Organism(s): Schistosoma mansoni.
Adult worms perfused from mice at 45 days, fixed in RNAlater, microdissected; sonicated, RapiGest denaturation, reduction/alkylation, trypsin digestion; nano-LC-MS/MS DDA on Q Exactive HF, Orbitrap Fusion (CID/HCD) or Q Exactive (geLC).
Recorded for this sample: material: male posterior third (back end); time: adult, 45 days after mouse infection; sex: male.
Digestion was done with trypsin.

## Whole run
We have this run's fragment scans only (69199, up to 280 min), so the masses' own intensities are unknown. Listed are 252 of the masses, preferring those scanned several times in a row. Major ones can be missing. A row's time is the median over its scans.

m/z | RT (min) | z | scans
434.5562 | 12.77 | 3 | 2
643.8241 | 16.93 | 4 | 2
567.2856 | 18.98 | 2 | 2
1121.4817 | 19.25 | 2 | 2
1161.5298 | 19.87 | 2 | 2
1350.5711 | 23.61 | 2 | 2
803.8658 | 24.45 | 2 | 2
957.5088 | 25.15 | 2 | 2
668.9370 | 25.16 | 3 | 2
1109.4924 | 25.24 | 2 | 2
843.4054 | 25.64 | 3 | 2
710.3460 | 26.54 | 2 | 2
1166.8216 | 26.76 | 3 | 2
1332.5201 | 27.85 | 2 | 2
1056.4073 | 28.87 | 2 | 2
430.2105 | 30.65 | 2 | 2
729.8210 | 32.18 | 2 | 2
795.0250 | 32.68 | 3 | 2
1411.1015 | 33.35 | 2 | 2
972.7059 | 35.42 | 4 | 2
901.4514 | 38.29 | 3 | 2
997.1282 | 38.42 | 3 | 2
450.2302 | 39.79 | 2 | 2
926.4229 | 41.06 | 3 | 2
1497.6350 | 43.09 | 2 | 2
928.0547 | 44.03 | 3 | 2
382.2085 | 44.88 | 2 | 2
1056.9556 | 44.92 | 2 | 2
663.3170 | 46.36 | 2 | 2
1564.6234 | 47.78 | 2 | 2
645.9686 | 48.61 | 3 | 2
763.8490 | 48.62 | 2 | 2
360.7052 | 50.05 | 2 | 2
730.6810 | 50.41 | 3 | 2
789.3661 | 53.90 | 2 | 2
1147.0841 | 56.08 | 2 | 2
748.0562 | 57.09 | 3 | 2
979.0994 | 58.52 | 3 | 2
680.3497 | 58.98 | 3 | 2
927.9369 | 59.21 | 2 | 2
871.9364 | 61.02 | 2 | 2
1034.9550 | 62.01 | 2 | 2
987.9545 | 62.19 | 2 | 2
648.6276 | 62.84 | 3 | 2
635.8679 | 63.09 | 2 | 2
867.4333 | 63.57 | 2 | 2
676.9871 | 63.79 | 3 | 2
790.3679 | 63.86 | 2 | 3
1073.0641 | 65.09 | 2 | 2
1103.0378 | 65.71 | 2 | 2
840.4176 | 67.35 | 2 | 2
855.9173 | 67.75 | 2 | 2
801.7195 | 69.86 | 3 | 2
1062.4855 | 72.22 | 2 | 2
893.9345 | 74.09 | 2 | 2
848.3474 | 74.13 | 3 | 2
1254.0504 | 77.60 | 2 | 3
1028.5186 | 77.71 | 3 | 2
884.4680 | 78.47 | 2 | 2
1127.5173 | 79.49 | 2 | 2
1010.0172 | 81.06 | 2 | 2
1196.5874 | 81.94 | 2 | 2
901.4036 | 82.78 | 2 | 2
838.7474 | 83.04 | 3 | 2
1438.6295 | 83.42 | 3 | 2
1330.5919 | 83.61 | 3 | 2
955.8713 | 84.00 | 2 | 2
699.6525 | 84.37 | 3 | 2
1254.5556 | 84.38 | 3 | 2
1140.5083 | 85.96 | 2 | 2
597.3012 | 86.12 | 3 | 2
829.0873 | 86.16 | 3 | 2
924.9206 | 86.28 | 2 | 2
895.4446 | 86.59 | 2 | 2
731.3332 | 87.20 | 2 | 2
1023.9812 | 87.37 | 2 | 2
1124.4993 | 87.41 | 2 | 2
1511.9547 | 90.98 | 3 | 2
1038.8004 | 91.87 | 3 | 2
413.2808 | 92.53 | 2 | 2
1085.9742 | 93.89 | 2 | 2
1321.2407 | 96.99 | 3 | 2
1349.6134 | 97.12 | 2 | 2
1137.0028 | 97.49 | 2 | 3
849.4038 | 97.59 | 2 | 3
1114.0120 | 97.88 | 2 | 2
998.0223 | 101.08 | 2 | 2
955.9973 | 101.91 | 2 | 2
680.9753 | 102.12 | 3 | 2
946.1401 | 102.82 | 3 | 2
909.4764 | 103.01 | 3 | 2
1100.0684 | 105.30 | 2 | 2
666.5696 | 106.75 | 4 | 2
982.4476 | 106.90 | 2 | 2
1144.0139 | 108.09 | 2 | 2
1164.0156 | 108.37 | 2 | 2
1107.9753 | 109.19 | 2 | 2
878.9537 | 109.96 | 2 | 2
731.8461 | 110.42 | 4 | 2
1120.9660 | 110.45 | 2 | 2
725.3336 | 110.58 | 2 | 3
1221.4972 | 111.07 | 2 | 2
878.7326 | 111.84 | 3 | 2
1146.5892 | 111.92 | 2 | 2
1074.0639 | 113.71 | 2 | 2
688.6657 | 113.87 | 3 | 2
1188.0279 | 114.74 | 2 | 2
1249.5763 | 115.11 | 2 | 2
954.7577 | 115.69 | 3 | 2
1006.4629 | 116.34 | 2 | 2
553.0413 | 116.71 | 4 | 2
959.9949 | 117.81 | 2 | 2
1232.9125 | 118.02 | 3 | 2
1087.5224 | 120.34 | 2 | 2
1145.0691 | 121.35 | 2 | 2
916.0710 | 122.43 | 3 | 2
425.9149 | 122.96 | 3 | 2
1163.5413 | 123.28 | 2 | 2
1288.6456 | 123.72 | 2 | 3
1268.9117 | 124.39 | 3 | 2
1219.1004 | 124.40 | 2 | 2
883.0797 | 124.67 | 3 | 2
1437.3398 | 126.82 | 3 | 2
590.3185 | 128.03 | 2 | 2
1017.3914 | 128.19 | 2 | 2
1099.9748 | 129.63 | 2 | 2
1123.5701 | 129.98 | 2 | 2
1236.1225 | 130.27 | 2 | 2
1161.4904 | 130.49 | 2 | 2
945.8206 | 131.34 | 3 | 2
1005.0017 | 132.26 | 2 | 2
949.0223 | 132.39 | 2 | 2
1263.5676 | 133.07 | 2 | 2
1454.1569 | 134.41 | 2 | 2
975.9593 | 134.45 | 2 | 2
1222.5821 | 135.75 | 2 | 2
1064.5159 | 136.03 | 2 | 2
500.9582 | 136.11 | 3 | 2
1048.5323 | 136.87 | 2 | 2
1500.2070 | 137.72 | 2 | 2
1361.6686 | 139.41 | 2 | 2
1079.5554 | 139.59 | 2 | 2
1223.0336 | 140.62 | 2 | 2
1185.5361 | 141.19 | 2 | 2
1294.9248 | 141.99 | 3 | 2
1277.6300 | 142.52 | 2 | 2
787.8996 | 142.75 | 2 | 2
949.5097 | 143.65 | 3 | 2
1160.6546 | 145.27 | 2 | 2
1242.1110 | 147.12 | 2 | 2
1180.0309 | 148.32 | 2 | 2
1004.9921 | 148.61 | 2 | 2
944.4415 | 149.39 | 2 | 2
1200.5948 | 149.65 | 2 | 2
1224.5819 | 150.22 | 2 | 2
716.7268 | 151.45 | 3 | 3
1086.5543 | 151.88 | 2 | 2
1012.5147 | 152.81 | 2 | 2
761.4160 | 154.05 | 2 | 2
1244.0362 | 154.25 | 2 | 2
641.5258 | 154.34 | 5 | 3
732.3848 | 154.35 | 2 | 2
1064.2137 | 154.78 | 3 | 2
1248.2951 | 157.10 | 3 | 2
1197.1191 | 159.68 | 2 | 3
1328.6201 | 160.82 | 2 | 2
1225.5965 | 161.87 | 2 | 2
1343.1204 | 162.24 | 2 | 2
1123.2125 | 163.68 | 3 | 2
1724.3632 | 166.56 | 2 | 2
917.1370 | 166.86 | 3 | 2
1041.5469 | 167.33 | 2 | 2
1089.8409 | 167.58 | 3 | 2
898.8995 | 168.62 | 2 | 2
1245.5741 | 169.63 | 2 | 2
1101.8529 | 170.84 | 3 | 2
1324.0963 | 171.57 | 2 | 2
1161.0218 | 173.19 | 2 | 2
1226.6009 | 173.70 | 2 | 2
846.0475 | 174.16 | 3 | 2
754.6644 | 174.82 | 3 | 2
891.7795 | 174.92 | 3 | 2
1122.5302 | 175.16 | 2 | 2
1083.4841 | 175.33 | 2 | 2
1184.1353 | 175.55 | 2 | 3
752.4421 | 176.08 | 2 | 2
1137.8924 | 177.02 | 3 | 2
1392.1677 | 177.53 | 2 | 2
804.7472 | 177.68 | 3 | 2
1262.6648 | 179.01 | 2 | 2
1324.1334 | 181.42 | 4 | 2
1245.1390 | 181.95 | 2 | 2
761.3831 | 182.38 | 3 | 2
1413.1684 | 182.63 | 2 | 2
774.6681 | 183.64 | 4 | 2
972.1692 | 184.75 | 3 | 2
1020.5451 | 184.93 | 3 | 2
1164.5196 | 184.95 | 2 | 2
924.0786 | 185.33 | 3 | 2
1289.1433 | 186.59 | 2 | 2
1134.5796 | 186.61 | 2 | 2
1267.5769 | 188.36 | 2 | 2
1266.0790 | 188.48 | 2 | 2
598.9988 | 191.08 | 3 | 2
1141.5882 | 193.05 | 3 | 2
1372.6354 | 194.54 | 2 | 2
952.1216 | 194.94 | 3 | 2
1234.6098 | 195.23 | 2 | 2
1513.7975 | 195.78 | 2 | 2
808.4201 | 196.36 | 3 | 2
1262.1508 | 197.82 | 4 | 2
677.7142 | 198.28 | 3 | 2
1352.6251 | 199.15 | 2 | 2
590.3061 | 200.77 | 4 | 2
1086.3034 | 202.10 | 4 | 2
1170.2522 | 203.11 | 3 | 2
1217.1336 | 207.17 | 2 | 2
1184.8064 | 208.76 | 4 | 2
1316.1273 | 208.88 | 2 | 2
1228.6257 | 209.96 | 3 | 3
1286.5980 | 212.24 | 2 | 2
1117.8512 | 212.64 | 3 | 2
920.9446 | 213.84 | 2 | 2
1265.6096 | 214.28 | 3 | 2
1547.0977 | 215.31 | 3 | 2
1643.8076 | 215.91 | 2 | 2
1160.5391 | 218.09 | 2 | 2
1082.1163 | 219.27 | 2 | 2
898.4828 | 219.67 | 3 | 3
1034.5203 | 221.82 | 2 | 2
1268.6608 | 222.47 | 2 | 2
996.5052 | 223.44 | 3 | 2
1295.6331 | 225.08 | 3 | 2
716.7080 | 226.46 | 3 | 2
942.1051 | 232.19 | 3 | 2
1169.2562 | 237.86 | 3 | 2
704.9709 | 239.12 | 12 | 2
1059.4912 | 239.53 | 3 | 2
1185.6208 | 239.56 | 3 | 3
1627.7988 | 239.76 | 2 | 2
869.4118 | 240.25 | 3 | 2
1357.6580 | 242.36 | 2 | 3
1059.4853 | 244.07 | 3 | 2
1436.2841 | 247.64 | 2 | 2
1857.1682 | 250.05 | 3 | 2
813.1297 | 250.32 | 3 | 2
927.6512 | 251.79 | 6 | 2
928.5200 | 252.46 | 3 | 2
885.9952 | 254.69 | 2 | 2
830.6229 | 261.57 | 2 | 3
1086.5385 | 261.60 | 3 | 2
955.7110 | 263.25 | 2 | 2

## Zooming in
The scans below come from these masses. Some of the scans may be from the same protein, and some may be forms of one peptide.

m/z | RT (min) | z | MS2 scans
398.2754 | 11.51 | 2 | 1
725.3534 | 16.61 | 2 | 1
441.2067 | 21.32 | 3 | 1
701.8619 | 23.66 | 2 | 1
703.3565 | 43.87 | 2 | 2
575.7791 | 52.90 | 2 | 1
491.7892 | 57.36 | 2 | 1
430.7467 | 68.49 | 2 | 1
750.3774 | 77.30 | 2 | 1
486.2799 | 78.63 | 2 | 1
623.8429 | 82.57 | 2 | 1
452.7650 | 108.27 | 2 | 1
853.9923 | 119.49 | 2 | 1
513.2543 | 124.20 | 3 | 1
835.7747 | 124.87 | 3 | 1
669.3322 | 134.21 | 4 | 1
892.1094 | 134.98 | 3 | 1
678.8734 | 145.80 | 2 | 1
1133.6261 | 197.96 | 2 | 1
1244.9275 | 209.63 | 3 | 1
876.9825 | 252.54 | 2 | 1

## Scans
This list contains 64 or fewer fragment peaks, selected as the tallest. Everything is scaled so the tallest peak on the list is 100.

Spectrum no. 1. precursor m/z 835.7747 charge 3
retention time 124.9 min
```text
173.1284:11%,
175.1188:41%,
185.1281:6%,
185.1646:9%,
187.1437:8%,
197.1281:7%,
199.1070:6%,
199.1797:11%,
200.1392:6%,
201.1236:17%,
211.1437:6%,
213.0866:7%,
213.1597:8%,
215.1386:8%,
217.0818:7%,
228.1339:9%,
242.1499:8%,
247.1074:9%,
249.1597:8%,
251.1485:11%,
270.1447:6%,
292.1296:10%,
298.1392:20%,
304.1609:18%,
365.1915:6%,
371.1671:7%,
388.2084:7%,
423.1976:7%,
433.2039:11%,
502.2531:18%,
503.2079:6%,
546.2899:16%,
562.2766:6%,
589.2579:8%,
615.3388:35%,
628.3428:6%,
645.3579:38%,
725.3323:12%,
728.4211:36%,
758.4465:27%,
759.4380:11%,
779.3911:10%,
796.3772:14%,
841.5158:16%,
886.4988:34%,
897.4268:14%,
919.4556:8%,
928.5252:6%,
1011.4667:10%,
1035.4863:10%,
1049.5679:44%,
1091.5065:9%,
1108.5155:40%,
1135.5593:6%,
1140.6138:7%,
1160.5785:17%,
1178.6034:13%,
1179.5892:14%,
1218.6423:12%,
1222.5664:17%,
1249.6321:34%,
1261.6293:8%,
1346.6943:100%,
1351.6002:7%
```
Fragment annotation: 175.1188 y(1); 304.1609 y(2); 433.2039 y(3); 546.2899 y(4); 645.3579 y(5); 758.4465 y(6); 886.4988 y(7); 1049.5679 y(8); 1178.6034 y(9); 1249.6321 y(10); 1346.6943 y(11); 251.1485 b(2); 388.2084 b(3); 502.2531 b(4); 615.3388 b(5); 728.4211 b(6); 841.5158 b(7); 928.5252 b(8); 628.3428 b(11) 2+; 1160.5785 y(9)-H2O; 1140.6138 b(10)-H2O; 173.1284 internal-LS-CO; 185.1646 internal-IV-CO; 199.1070 internal-TP; 200.1392 internal-NI-CO; 201.1236 internal-LS; 213.1597 internal-IV; 217.0818 internal-SE; 228.1339 internal-NI; 242.1499 internal-QI; 270.1447 internal-TPA; 292.1296 internal-YQ; 298.1392 internal-PAE; 365.1915 internal-HNI; 589.2579 internal-PAEYQ
Potential peptides:
1. IHHNILLSETPAEYQIVIEER at M+1 (confidence 99%)

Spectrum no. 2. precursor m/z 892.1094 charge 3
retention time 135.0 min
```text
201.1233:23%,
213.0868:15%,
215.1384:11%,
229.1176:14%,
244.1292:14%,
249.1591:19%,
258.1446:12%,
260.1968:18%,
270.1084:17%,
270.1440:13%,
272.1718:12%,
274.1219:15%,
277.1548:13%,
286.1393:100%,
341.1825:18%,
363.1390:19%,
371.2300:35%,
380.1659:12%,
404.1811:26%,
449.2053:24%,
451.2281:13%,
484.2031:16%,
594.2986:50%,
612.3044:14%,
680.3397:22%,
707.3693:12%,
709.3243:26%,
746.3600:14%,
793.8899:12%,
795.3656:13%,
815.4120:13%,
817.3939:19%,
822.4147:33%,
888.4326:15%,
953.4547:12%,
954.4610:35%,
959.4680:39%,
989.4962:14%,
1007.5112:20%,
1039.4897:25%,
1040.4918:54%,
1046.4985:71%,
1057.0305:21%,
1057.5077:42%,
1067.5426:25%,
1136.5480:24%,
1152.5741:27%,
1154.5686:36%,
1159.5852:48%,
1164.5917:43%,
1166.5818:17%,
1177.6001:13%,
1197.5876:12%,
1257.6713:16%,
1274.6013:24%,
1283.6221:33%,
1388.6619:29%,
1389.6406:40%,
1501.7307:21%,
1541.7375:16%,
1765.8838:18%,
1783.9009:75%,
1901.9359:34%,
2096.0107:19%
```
Fragment annotation: 594.2986 y(4); 709.3243 y(5); 822.4147 y(6); 959.4680 y(7); 1046.4985 y(8); 1159.5852 y(9); 1274.6013 y(10); 1388.6619 y(11); 1501.7307 y(12); 815.4120 y(13) 2+; 1057.0305 y(18) 2+; 286.1393 b(3); 2096.0107 y(18)-NH3; 258.1446 a(3); 270.1084 internal-PDG; 449.2053 internal-GDLY; 484.2031 internal-PDGVD
Potential peptides:
1. IGDLYPDGVDKLNDISHLDQQYR (confidence 98%)

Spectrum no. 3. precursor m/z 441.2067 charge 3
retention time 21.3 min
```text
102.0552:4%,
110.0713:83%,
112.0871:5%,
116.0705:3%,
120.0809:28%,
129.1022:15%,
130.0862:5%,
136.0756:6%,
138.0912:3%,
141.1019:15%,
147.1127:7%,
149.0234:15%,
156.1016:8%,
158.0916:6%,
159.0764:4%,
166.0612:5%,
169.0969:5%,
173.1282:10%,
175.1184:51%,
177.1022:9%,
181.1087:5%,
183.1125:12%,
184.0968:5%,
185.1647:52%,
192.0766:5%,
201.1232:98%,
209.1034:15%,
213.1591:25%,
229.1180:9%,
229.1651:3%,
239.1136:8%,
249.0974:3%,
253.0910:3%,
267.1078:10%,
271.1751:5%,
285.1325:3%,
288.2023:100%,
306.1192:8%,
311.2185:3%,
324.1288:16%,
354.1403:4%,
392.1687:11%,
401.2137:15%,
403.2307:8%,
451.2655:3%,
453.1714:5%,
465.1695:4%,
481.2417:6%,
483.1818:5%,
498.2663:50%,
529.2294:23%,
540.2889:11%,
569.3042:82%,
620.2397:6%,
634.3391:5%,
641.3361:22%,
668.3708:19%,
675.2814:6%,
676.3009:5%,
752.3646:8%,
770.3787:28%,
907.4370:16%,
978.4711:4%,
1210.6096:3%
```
Fragment annotation: 175.1184 y(1); 288.2023 y(2); 403.2307 y(3); 540.2889 y(4); 641.3361 y(5); 770.3787 y(6); 907.4370 y(7); 978.4711 y(8); 229.1180 b(2); 158.0916 y(1)-NH3; 271.1751 y(2)-NH3; 752.3646 y(6)-H2O; 201.1232 a(2); 181.1087 internal-AH-CO; 209.1034 internal-AH; 239.1136 internal-TH; 249.0974 internal-HE-H2O; 253.0910 internal-HD; 267.1078 internal-HE; 324.1288 internal-DAH; 354.1403 internal-THD; 453.1714 internal-DAHE; 483.1818 internal-ETHD; 102.0552 immonium E; 110.0713 immonium H; 112.0871 immonium R-NH3
Potential peptides:
1. DLDAHETHDIR (confidence 90%)

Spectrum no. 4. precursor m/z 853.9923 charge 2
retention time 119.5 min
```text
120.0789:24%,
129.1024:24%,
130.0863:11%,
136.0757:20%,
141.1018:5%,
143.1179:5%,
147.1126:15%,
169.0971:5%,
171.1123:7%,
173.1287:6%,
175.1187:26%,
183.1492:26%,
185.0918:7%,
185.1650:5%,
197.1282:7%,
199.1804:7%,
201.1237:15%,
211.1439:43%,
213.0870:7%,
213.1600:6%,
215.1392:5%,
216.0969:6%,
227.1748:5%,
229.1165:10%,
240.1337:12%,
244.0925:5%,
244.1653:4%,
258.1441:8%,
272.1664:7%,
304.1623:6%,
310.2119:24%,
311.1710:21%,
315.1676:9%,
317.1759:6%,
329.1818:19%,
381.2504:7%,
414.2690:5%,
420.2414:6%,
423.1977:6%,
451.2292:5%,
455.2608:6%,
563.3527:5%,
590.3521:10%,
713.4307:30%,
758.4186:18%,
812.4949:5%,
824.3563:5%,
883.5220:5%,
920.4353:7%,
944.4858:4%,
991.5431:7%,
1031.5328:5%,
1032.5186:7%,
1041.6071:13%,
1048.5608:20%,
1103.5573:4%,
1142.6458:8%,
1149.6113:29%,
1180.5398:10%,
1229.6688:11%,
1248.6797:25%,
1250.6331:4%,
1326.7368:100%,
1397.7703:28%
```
Fragment annotation: 175.1187 y(1); 713.4307 y(7); 812.4949 y(8); 883.5220 y(9); 1041.6071 y(11); 1142.6458 y(12); 1229.6688 y(13); 1326.7368 y(14); 1397.7703 y(15); 211.1439 b(2); 310.2119 b(3); 381.2504 b(4); 183.1492 a(2); 141.1018 internal-AP-CO; 143.1179 internal-VA-CO; 169.0971 internal-AP; 171.1123 internal-VA; 185.0918 internal-PS; 185.1650 internal-LV-CO; 197.1282 internal-VP; 213.1600 internal-LV; 215.1392 internal-LT; 311.1710 internal-VPGG; 329.1818 internal-GTAV
Potential peptides:
1. PLVAPSTGTAVPGGLTLR (confidence 99%)

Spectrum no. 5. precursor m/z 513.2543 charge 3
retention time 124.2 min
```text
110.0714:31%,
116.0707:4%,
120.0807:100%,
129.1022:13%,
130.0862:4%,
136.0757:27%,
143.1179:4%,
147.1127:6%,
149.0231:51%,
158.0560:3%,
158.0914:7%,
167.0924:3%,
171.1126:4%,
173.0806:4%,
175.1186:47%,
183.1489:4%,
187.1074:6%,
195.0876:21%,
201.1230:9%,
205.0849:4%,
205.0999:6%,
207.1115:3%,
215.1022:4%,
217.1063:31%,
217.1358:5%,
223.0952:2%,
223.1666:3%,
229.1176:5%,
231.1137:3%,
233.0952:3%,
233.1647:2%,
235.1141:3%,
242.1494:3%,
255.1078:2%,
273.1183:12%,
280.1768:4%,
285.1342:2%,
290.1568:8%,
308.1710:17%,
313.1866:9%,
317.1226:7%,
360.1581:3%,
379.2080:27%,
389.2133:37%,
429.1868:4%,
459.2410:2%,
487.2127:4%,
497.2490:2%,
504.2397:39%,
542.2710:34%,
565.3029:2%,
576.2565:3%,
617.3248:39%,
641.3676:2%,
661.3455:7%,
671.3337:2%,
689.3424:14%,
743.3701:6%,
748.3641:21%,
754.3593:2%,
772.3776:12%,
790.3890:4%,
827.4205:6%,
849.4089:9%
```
Fragment annotation: 175.1186 y(1); 389.2133 y(3); 504.2397 y(4); 617.3248 y(5); 748.3641 y(6); 849.4089 y(7); 195.0876 b(2); 308.1710 b(3); 379.2080 b(4); 542.2710 b(5); 689.3424 b(6); 790.3890 b(7); 158.0914 y(1)-NH3; 273.1183 y(2)-NH3; 487.2127 y(4)-NH3; 290.1568 b(3)-H2O; 671.3337 b(6)-H2O; 772.3776 b(7)-H2O; 167.0924 a(2); 280.1768 a(3); 661.3455 a(6); 143.1179 internal-GI-CO; 171.1126 internal-GI; 187.1074 internal-DV-CO; 201.1230 internal-LD-CO; 205.0999 internal-TM-CO; 215.1022 internal-DV; 229.1176 internal-LD; 233.0952 internal-TM; 242.1494 internal-GIA; 360.1581 internal-MLD; 110.0714 immonium H; 120.0807 immonium F; 136.0757 immonium Y
Potential peptides:
1. HGIAYFTMLDVDR (confidence 99%)

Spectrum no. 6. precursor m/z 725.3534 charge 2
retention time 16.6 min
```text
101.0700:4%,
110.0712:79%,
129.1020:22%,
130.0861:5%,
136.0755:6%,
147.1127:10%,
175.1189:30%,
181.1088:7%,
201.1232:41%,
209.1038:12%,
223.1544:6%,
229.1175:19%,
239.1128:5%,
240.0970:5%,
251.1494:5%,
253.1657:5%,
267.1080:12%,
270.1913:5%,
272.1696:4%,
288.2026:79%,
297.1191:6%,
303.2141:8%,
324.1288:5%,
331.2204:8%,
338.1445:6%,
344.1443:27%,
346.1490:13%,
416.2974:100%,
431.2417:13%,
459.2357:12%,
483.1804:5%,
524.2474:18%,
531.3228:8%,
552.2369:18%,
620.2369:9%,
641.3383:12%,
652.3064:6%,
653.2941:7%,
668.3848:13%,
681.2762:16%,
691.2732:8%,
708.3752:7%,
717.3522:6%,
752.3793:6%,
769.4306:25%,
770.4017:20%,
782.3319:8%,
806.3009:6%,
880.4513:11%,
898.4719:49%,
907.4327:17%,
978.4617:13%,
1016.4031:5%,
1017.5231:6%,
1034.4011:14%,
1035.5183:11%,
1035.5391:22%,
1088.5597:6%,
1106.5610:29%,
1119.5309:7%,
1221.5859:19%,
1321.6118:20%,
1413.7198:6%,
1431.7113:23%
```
Compared with scan 3, this peptide measures about 128.09 Da heavier. Recurring here: that scan's b(2). Shifted by that mass: that scan's y(1) to 303.2141 (y(2) here), y(2) to 416.2974 (y(3) here), y(3) to 531.3228 (y(4) here), y(4) to 668.3848 (y(5) here), y(5) to 769.4306 (y(6) here).
Fragment annotation: 147.1127 y(1); 303.2141 y(2); 416.2974 y(3); 531.3228 y(4); 668.3848 y(5); 769.4306 y(6); 898.4719 y(7); 1035.5391 y(8); 1106.5610 y(9); 1221.5859 y(10); 229.1175 b(2); 344.1443 b(3); 552.2369 b(5); 681.2762 b(6); 782.3319 b(7); 1034.4011 b(9); 652.3064 b(11) 2+; 129.1020 y(1)-H2O; 130.0861 y(1)-NH3; 880.4513 y(7)-H2O; 1017.5231 y(8)-H2O; 1088.5597 y(9)-H2O; 1016.4031 b(9)-H2O; 201.1232 a(2); 524.2474 a(5); 181.1088 internal-AH-CO; 209.1038 internal-AH; 239.1128 internal-TH; 267.1080 internal-HE; 270.1913 internal-IR; 324.1288 internal-DAH; 338.1445 internal-AHE; 483.1804 internal-ETHD; 110.0712 immonium H
Potential peptides:
1. DLDAHETHDIRK (confidence 90%)

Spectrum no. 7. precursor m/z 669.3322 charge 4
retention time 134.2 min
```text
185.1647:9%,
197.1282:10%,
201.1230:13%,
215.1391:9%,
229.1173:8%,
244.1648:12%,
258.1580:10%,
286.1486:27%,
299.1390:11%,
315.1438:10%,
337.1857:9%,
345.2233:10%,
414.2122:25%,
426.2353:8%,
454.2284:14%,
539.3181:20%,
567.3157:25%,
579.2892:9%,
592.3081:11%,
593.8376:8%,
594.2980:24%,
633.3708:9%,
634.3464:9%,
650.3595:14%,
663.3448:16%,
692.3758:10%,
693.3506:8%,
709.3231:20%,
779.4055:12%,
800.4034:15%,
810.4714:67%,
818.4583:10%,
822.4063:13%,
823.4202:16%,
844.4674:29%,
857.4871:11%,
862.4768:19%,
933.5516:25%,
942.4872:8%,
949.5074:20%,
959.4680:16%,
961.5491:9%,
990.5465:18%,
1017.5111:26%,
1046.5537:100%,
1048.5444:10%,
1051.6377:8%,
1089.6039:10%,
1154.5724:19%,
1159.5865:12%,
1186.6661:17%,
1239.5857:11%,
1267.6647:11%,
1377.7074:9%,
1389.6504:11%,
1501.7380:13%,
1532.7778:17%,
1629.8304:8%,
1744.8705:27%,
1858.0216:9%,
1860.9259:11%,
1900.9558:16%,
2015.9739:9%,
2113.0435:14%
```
Same neutral mass as scan 2, at another charge. The peaks in common include that scan's y(4), y(5), y(6), y(7), y(9) and y(12).
Fragment annotation: 594.2980 y(4); 709.3231 y(5); 822.4063 y(6); 959.4680 y(7); 1159.5865 y(9); 1501.7380 y(12); 1629.8304 y(13); 1744.8705 y(14); 1900.9558 y(16); 2015.9739 y(17); 2113.0435 y(18)
Potential peptides:
1. IGDLYPDGVDKLNDISHLDQQYR (confidence 99%)

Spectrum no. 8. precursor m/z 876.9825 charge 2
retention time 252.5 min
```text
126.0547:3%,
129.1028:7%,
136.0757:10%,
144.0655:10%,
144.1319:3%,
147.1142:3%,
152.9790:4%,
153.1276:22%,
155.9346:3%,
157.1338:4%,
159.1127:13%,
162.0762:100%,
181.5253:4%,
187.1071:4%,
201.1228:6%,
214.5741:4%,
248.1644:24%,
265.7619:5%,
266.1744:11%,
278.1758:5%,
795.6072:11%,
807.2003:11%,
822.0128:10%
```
Fragment annotation: nothing assigned
Potential peptides: unidentified

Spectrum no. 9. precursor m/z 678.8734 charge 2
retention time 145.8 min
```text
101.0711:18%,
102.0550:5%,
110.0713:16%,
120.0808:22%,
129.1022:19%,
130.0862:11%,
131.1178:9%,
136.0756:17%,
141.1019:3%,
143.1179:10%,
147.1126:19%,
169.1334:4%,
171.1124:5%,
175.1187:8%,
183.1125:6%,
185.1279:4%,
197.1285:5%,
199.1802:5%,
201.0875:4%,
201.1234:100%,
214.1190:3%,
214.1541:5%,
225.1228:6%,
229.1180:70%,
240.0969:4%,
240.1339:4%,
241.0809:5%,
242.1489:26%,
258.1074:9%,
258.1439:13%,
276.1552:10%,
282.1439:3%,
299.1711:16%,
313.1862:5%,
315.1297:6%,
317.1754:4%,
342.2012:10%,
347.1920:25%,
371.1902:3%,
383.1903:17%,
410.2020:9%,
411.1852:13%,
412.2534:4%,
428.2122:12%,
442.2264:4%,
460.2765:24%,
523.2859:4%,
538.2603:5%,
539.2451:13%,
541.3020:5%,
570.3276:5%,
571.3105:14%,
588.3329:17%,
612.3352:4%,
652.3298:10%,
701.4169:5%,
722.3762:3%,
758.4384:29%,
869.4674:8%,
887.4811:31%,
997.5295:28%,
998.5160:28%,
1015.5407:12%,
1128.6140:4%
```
Fragment annotation: 147.1126 y(1); 276.1552 y(2); 347.1920 y(3); 460.2765 y(4); 588.3329 y(5); 701.4169 y(6); 758.4384 y(7); 887.4811 y(8); 1015.5407 y(9); 1128.6140 y(10); 229.1180 b(2); 342.2012 b(3); 129.1022 y(1)-H2O; 130.0862 y(1)-NH3; 258.1439 y(2)-H2O; 570.3276 y(5)-H2O; 571.3105 y(5)-NH3; 869.4674 y(8)-H2O; 997.5295 y(9)-H2O; 998.5160 y(9)-NH3; 201.1234 a(2); 143.1179 internal-GI-CO; 171.1124 internal-GI; 185.1279 internal-LA; 201.0875 internal-AE; 214.1541 internal-IQ-CO; 240.0969 internal-QE-H2O; 242.1489 internal-IQ; 258.1074 internal-QE; 299.1711 internal-GIQ; 313.1862 internal-QLA; 315.1297 internal-QEG; 371.1902 internal-IQE; 412.2534 internal-GIQL; 428.2122 internal-IQEG; 442.2264 internal-QLAE; 101.0711 immonium Q; 102.0550 immonium E
Potential peptides:
1. DLIQEGIQLAEK (confidence 99%)

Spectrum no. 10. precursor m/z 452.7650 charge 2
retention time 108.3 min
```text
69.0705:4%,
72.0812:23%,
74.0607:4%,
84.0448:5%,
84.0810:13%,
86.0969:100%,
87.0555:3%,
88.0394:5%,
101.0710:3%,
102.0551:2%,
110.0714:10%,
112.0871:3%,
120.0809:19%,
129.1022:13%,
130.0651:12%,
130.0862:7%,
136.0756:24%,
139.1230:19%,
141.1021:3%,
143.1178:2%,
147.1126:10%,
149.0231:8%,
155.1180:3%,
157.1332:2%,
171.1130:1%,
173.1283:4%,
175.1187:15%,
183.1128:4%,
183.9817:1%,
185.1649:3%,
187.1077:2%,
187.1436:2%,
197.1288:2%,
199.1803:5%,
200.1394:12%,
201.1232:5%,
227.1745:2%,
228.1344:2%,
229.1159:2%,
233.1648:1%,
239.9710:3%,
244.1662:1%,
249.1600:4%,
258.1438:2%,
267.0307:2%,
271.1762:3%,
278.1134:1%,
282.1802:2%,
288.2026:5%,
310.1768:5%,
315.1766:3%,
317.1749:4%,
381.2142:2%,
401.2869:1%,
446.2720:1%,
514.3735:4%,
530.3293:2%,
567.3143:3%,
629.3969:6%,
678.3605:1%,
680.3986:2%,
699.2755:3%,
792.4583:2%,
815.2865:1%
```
Fragment annotation: nothing assigned
Potential peptides: not identified

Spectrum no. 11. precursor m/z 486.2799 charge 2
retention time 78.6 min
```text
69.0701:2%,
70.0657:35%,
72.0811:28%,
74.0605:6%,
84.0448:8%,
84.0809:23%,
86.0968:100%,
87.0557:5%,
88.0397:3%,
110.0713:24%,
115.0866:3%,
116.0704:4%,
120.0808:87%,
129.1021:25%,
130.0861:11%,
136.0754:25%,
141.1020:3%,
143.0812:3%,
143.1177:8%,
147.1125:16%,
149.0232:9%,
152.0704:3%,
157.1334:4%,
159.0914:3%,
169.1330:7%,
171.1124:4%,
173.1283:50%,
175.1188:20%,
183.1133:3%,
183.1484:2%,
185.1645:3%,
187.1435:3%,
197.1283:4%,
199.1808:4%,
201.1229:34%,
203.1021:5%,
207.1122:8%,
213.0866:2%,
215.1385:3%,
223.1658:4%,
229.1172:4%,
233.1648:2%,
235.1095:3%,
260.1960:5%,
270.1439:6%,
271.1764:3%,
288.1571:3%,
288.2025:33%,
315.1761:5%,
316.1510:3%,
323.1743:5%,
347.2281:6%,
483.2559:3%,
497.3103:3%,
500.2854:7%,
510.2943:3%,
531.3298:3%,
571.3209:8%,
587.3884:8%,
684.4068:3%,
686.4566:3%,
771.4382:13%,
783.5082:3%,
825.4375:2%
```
Fragment annotation: 147.1125 y(1); 571.3209 y(5); 684.4068 y(6); 771.4382 y(7); 201.1229 b(2); 288.1571 b(3); 825.4375 b(8); 129.1021 y(1)-H2O; 130.0861 y(1)-NH3; 183.1133 b(2)-H2O; 270.1439 b(3)-H2O; 173.1283 a(2); 70.0657 immonium P; 72.0811 immonium V; 84.0809 immonium K-NH3; 86.0968 immonium L/I; 87.0557 immonium N
Potential peptides:
1. SISLPNNVK (confidence 95%)

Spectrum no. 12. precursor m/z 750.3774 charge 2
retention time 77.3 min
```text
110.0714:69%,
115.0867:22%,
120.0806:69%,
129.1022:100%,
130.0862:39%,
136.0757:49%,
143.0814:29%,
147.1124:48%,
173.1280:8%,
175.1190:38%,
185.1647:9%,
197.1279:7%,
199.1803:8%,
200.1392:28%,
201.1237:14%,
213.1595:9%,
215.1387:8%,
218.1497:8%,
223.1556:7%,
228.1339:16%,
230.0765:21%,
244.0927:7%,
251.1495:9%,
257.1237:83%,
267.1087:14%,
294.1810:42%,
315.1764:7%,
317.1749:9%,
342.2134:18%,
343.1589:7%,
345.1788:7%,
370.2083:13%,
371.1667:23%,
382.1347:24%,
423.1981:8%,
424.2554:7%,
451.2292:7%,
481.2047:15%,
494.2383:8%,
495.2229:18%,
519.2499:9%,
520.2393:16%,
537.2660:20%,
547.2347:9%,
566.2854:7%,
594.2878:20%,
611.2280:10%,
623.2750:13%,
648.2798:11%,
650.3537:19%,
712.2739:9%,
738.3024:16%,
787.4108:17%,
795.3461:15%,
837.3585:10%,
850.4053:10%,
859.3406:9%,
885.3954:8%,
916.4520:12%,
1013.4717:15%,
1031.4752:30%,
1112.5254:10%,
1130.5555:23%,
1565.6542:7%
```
Fragment annotation: 147.1124 y(1); 294.1810 y(2); 537.2660 y(4); 650.3537 y(5); 787.4108 y(6); 916.4520 y(7); 1031.4752 y(8); 1130.5555 y(9); 143.0814 b(2); 257.1237 b(3); 370.2083 b(4); 850.4053 b(8); 129.1022 y(1)-H2O; 130.0862 y(1)-NH3; 520.2393 y(4)-NH3; 1013.4717 y(8)-H2O; 115.0867 a(2); 342.2134 a(4); 185.1647 internal-LV-CO; 200.1392 internal-NL-CO; 213.1595 internal-LV; 223.1556 internal-HI-CO; 228.1339 internal-NL; 244.0927 internal-QD; 251.1495 internal-HI; 267.1087 internal-EH; 382.1347 internal-DEH; 481.2047 internal-VDEH; 494.2383 internal-HIQD; 495.2229 internal-DEHI; 110.0714 immonium H; 120.0806 immonium F
Potential peptides:
1. AANLVDEHIQDFK (confidence 99%)

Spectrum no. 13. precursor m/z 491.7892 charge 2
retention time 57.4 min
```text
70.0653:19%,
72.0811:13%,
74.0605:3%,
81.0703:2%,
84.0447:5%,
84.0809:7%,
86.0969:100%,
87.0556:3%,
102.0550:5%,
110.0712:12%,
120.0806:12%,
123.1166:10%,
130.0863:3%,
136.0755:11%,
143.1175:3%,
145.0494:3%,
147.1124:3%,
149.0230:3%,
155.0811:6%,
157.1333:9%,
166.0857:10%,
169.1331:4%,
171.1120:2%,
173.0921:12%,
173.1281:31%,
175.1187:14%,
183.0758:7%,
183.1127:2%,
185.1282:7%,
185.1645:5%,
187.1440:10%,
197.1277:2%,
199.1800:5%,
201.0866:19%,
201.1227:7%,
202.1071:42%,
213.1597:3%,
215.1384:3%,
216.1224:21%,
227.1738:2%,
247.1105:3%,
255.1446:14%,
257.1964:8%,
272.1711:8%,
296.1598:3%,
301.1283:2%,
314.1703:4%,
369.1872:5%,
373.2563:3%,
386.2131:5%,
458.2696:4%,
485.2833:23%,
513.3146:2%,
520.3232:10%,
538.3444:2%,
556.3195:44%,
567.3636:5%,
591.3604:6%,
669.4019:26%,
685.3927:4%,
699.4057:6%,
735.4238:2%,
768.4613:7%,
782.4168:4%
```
Fragment annotation: 175.1187 y(1); 272.1711 y(2); 386.2131 y(3); 485.2833 y(4); 556.3195 y(5); 669.4019 y(6); 201.0866 b(2); 314.1703 b(3); 255.1446 y(2)-NH3; 369.1872 y(3)-NH3; 183.0758 b(2)-H2O; 296.1598 b(3)-H2O; 102.0550 a(1); 173.0921 a(2); 143.1175 internal-AV-CO; 157.1333 internal-AL-CO; 171.1120 internal-AV; 185.1282 internal-AL; 199.1800 internal-LL-CO; 227.1738 internal-LL; 70.0653 immonium P; 72.0811 immonium V; 84.0447 immonium E-H2O; 86.0969 immonium L/I; 87.0556 immonium N
Potential peptides:
1. EALLAVNPR (confidence 99%)

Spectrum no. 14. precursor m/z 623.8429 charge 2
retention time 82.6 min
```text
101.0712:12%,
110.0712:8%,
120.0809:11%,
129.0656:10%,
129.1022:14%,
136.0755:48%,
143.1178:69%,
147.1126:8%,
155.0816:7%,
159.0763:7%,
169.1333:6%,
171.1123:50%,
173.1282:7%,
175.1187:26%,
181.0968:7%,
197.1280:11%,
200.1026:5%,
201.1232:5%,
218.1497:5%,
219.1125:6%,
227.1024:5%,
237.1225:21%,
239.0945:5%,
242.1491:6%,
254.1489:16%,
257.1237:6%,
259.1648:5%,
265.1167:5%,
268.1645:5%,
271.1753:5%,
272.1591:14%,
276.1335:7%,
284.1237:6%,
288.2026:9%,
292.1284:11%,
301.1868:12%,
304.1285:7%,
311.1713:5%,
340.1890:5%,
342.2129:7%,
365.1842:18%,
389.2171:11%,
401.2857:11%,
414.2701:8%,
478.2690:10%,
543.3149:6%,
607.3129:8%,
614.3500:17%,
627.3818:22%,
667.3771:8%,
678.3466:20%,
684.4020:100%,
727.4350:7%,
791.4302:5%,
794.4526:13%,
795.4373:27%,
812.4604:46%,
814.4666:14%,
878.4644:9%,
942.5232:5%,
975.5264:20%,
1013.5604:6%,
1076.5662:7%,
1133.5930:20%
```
Fragment annotation: 175.1187 y(1); 288.2026 y(2); 401.2857 y(3); 627.3818 y(5); 684.4020 y(6); 812.4604 y(7); 975.5264 y(8); 1076.5662 y(9); 1133.5930 y(10); 171.1123 b(2); 272.1591 b(3); 271.1753 y(2)-NH3; 667.3771 y(6)-NH3; 794.4526 y(7)-H2O; 795.4373 y(7)-NH3; 254.1489 b(3)-H2O; 143.1178 a(2); 155.0816 internal-GP; 159.0763 internal-GT; 227.1024 internal-PE; 237.1225 internal-TY-CO; 265.1167 internal-TY; 284.1237 internal-GPE; 292.1284 internal-YQ; 101.0712 immonium Q; 136.0755 immonium Y
Potential peptides:
1. IGTYQGPELIR (confidence 99%)

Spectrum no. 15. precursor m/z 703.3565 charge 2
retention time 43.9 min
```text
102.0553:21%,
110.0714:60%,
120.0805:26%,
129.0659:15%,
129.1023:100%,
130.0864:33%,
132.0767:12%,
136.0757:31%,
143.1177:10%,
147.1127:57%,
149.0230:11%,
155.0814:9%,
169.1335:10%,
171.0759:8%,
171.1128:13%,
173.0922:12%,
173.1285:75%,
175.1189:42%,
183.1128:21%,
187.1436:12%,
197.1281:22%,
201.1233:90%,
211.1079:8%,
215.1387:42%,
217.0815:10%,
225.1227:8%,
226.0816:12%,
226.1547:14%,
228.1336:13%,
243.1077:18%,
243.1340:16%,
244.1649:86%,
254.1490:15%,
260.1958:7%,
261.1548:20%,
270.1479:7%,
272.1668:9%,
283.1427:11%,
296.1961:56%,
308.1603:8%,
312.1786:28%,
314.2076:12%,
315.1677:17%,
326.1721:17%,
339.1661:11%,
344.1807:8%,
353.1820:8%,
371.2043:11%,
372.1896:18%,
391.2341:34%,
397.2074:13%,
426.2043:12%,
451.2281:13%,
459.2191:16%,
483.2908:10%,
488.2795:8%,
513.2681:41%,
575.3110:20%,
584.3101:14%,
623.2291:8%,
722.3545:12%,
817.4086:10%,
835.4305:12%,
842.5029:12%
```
Fragment annotation: 147.1127 y(1); 261.1548 y(2); 488.2795 y(4); 575.3110 y(5); 722.3545 y(6); 835.4305 y(7); 201.1233 b(2); 315.1677 b(3); 129.1023 y(1)-H2O; 130.0864 y(1)-NH3; 371.2043 y(3)-H2O; 372.1896 y(3)-NH3; 817.4086 y(7)-H2O; 183.1128 b(2)-H2O; 426.2043 b(4)-NH3; 173.1285 a(2)
Potential peptides:
1. SLNQQLM(ox)SVQNK (confidence 99%)

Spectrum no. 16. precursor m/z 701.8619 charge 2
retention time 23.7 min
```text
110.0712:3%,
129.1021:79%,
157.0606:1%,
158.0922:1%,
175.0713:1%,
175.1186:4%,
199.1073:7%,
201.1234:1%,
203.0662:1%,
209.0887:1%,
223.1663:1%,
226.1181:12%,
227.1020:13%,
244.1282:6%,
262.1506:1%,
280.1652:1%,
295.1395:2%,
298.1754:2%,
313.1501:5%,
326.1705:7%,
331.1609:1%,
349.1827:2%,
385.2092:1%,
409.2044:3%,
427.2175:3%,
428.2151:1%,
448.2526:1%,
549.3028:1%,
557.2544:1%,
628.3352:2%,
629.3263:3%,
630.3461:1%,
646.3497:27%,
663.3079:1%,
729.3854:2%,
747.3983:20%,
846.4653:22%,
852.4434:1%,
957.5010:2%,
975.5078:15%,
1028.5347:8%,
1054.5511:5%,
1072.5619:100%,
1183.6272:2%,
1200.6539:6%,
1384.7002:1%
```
Fragment annotation: 175.1186 y(1); 262.1506 y(2); 349.1827 y(3); 448.2526 y(4); 326.1705 b(3); 158.0922 y(1)-NH3; 298.1754 a(3); 110.0712 immonium H
Potential peptides:
1. IPDPFTHFVSSR (confidence 60%)

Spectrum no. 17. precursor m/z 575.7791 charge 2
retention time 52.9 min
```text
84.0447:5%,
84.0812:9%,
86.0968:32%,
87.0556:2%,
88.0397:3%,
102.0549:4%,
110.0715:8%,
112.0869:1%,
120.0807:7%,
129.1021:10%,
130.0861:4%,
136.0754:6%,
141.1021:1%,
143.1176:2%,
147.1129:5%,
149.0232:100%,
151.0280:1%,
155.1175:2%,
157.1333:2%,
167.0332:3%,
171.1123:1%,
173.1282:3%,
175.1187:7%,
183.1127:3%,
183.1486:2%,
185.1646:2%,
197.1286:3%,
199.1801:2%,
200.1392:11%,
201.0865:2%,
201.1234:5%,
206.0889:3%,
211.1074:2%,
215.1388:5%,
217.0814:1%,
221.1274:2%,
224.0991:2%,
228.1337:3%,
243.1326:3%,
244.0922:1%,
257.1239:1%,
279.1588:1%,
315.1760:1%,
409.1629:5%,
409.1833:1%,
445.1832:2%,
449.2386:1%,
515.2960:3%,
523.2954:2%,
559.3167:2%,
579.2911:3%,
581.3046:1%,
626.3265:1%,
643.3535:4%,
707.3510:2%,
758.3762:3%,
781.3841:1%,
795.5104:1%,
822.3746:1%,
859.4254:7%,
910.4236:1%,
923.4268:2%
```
Fragment annotation: 175.1187 y(1); 409.1833 y(3); 579.2911 y(5); 707.3510 y(6); 822.3746 y(7); 923.4268 y(8); 228.1337 b(2); 515.2960 y(5)-CH4SO; 643.3535 y(6)-CH4SO; 758.3762 y(7)-CH4SO; 859.4254 y(8)-CH4SO; 211.1074 b(2)-NH3; 87.0556 a(1); 200.1392 a(2); 84.0447 immonium Q-NH3; 86.0968 immonium L/I; 88.0397 immonium D; 112.0869 immonium R-NH3
Potential peptides:
1. NLTDQGIM(ox)SR (confidence 99%)

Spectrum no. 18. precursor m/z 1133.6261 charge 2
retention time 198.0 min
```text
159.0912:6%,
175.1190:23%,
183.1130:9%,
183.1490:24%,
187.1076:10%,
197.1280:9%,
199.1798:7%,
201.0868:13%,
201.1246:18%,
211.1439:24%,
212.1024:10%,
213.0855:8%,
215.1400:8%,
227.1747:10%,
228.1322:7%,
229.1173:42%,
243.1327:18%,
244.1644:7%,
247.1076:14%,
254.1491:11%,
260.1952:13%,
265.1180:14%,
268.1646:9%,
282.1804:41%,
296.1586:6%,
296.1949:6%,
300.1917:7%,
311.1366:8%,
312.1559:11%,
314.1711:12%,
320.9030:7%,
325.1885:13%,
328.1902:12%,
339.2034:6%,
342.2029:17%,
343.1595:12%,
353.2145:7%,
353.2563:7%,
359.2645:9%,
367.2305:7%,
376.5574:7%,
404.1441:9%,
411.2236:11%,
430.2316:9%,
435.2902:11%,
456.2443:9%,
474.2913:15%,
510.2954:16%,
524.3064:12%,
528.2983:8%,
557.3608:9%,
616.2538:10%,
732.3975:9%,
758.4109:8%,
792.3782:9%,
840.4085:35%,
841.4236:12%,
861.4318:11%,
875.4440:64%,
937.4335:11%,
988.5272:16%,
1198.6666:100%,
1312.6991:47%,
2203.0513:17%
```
Fragment annotation: 260.1952 y(2); 359.2645 y(3); 474.2913 y(4); 875.4440 y(8); 988.5272 y(9); 1198.6666 y(11); 1312.6991 y(12); 201.1246 b(2); 300.1917 b(3); 528.2983 b(5); 183.1130 b(2)-H2O; 282.1804 b(3)-H2O; 510.2954 b(5)-H2O; 296.1586 internal-ELA-H2O; 314.1711 internal-ELA; 325.1885 internal-LNP; 342.2029 internal-VEL
Potential peptides:
1. LSVVELAELNPLLGSQEDVLK (confidence 99%)

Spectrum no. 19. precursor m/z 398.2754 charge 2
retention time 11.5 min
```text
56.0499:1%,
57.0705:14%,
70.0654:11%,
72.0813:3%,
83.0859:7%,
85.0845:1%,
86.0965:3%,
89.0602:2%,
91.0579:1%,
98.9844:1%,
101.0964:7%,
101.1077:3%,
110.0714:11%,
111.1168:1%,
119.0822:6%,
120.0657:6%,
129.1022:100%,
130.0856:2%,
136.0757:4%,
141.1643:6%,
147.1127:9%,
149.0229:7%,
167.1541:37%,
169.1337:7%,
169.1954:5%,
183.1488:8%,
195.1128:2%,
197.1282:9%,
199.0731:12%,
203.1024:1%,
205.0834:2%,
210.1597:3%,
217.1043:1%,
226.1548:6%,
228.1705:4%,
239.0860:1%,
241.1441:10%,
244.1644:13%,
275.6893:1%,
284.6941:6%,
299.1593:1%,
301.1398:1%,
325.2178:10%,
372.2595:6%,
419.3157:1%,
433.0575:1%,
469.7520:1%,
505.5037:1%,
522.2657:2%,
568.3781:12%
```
Fragment annotation: 147.1127 y(1); 244.1644 y(2); 372.2595 y(3); 568.3781 y(5); 284.6941 y(5) 2+; 228.1705 b(2); 325.2178 b(3); 129.1022 y(1)-H2O; 130.0856 y(1)-NH3; 226.1548 y(2)-H2O; 210.1597 b(2)-H2O; 101.1077 a(1); 70.0654 immonium P; 72.0813 immonium V
Potential peptides:
1. KVPVKPK (confidence 95%)

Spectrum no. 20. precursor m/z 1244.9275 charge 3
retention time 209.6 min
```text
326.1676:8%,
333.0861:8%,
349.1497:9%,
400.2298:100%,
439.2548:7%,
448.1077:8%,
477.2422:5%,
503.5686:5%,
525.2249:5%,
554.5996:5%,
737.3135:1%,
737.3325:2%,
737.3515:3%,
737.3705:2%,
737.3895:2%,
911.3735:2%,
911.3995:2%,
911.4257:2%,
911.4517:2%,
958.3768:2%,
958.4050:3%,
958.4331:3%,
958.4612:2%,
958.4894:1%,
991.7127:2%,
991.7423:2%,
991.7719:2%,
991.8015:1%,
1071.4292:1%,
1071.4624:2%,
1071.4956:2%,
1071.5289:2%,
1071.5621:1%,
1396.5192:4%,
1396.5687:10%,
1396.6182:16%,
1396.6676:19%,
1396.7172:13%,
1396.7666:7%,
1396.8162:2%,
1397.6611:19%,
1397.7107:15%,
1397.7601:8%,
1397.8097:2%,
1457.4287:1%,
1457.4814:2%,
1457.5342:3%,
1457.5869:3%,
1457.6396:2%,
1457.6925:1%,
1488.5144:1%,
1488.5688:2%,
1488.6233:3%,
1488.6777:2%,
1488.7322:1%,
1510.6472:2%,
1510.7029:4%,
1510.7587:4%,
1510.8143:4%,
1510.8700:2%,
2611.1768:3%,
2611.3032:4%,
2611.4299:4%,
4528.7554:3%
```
Fragment annotation: 400.2298 y(3); 958.4331 y(8); 1071.4956 y(9); 1396.6676 y(12); 349.1497 b(3); 737.3705 b(6); 326.1676 internal-PVE; 333.0861 internal-DC(cam)G; 439.2548 internal-DIIP
Potential peptides:
1. SNFFQLVAEDGIQLTDC(cam)GDIIPVELNEAEDPQR (confidence 60%)

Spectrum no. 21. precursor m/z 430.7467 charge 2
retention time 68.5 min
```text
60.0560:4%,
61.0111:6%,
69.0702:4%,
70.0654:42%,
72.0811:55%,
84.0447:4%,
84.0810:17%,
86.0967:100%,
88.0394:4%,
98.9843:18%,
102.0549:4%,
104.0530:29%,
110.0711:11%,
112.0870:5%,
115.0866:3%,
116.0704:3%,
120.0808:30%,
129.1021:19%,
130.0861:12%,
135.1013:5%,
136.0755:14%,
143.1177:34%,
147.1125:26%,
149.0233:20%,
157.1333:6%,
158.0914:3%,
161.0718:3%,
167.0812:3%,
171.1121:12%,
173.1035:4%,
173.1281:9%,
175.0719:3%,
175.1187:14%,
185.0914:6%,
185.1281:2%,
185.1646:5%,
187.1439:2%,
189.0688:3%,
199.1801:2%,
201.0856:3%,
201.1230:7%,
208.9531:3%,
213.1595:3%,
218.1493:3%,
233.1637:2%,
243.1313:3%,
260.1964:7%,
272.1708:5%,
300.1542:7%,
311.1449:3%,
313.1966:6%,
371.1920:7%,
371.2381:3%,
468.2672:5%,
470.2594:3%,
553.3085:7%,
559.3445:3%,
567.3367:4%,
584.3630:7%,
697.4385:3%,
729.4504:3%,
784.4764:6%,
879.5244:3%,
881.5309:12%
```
Fragment annotation: 147.1125 y(1); 260.1964 y(2); 559.3445 y(5); 729.4504 y(7); 189.0688 b(2); 129.1021 y(1)-H2O; 130.0861 y(1)-NH3; 161.0718 a(2); 300.1542 internal-GIE; 371.1920 internal-GIEA; 72.0811 immonium V; 84.0447 immonium E-H2O; 84.0810 immonium K-NH3; 86.0967 immonium L/I; 102.0549 immonium E; 104.0530 immonium M
Potential peptides:
1. MGIEAVIK (confidence 99%)

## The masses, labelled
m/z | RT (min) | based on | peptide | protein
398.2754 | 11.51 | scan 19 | KVPVKPK | Dolichyl-diphosphooligosaccharide--protein glycosyltransferase subunit 1 (A0A3Q0KK07)
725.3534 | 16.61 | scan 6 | DLDAHETHDIRK | Arginase (Q6WVP6)
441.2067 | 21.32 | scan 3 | DLDAHETHDIR | Arginase (Q6WVP6)
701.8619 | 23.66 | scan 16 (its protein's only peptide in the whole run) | IPDPFTHFVSSR (uncertain) | EH domain-containing protein (A0A3Q0KS87), if the peptide is right (rests on one peptide)
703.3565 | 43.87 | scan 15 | SLNQQLM(ox)SVQNK | Dolichyl-diphosphooligosaccharide--protein glycosyltransferase subunit 1 (A0A3Q0KK07)
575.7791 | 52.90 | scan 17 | NLTDQGIM(ox)SR | Arginase (Q6WVP6)
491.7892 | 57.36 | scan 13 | EALLAVNPR | Arginase (Q6WVP6)
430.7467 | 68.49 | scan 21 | MGIEAVIK | Arginase (Q6WVP6)
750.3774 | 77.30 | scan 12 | AANLVDEHIQDFK | Dolichyl-diphosphooligosaccharide--protein glycosyltransferase subunit 1 (A0A3Q0KK07)
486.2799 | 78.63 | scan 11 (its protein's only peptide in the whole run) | SISLPNNVK | 39S ribosomal protein L39, mitochondrial (A0A5K4F105) (rests on one peptide)
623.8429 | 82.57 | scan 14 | IGTYQGPELIR | Arginase (Q6WVP6)
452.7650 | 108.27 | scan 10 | unknown | -
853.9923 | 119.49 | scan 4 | PLVAPSTGTAVPGGLTLR | Arginase (Q6WVP6)
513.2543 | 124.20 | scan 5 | HGIAYFTMLDVDR | Arginase (Q6WVP6)
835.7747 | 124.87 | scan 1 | IHHNILLSETPAEYQIVIEER at M+1 | Dolichyl-diphosphooligosaccharide--protein glycosyltransferase subunit 1 (A0A3Q0KK07)
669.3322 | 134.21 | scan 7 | IGDLYPDGVDKLNDISHLDQQYR | Dolichyl-diphosphooligosaccharide--protein glycosyltransferase subunit 1 (A0A3Q0KK07)
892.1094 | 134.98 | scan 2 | IGDLYPDGVDKLNDISHLDQQYR | Dolichyl-diphosphooligosaccharide--protein glycosyltransferase subunit 1 (A0A3Q0KK07)
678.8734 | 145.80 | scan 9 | DLIQEGIQLAEK | Dolichyl-diphosphooligosaccharide--protein glycosyltransferase subunit 1 (A0A3Q0KK07)
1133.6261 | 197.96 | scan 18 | LSVVELAELNPLLGSQEDVLK | Arginase (Q6WVP6)
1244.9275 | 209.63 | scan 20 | SNFFQLVAEDGIQLTDC(cam)GDIIPVELNEAEDPQR (uncertain) | Arginase (Q6WVP6), if the peptide is right
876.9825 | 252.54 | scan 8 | unknown | -

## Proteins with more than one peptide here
- Scans 1, 2, 7, 9, 12, 15 and 19: 6 peptides of Dolichyl-diphosphooligosaccharide--protein glycosyltransferase subunit 1 (A0A3Q0KK07). These scans cover residues 33-53, 73-79, 384-396 and 496-542 of its 578 residues.
- Scans 3, 4, 5, 6, 13, 14, 17, 18 and 21: 9 peptides of Arginase (Q6WVP6). These scans cover residues 38-48, 211-252, 268-285, 300-320 and 347-356 of its 364 residues. Scan 20 may belong here too.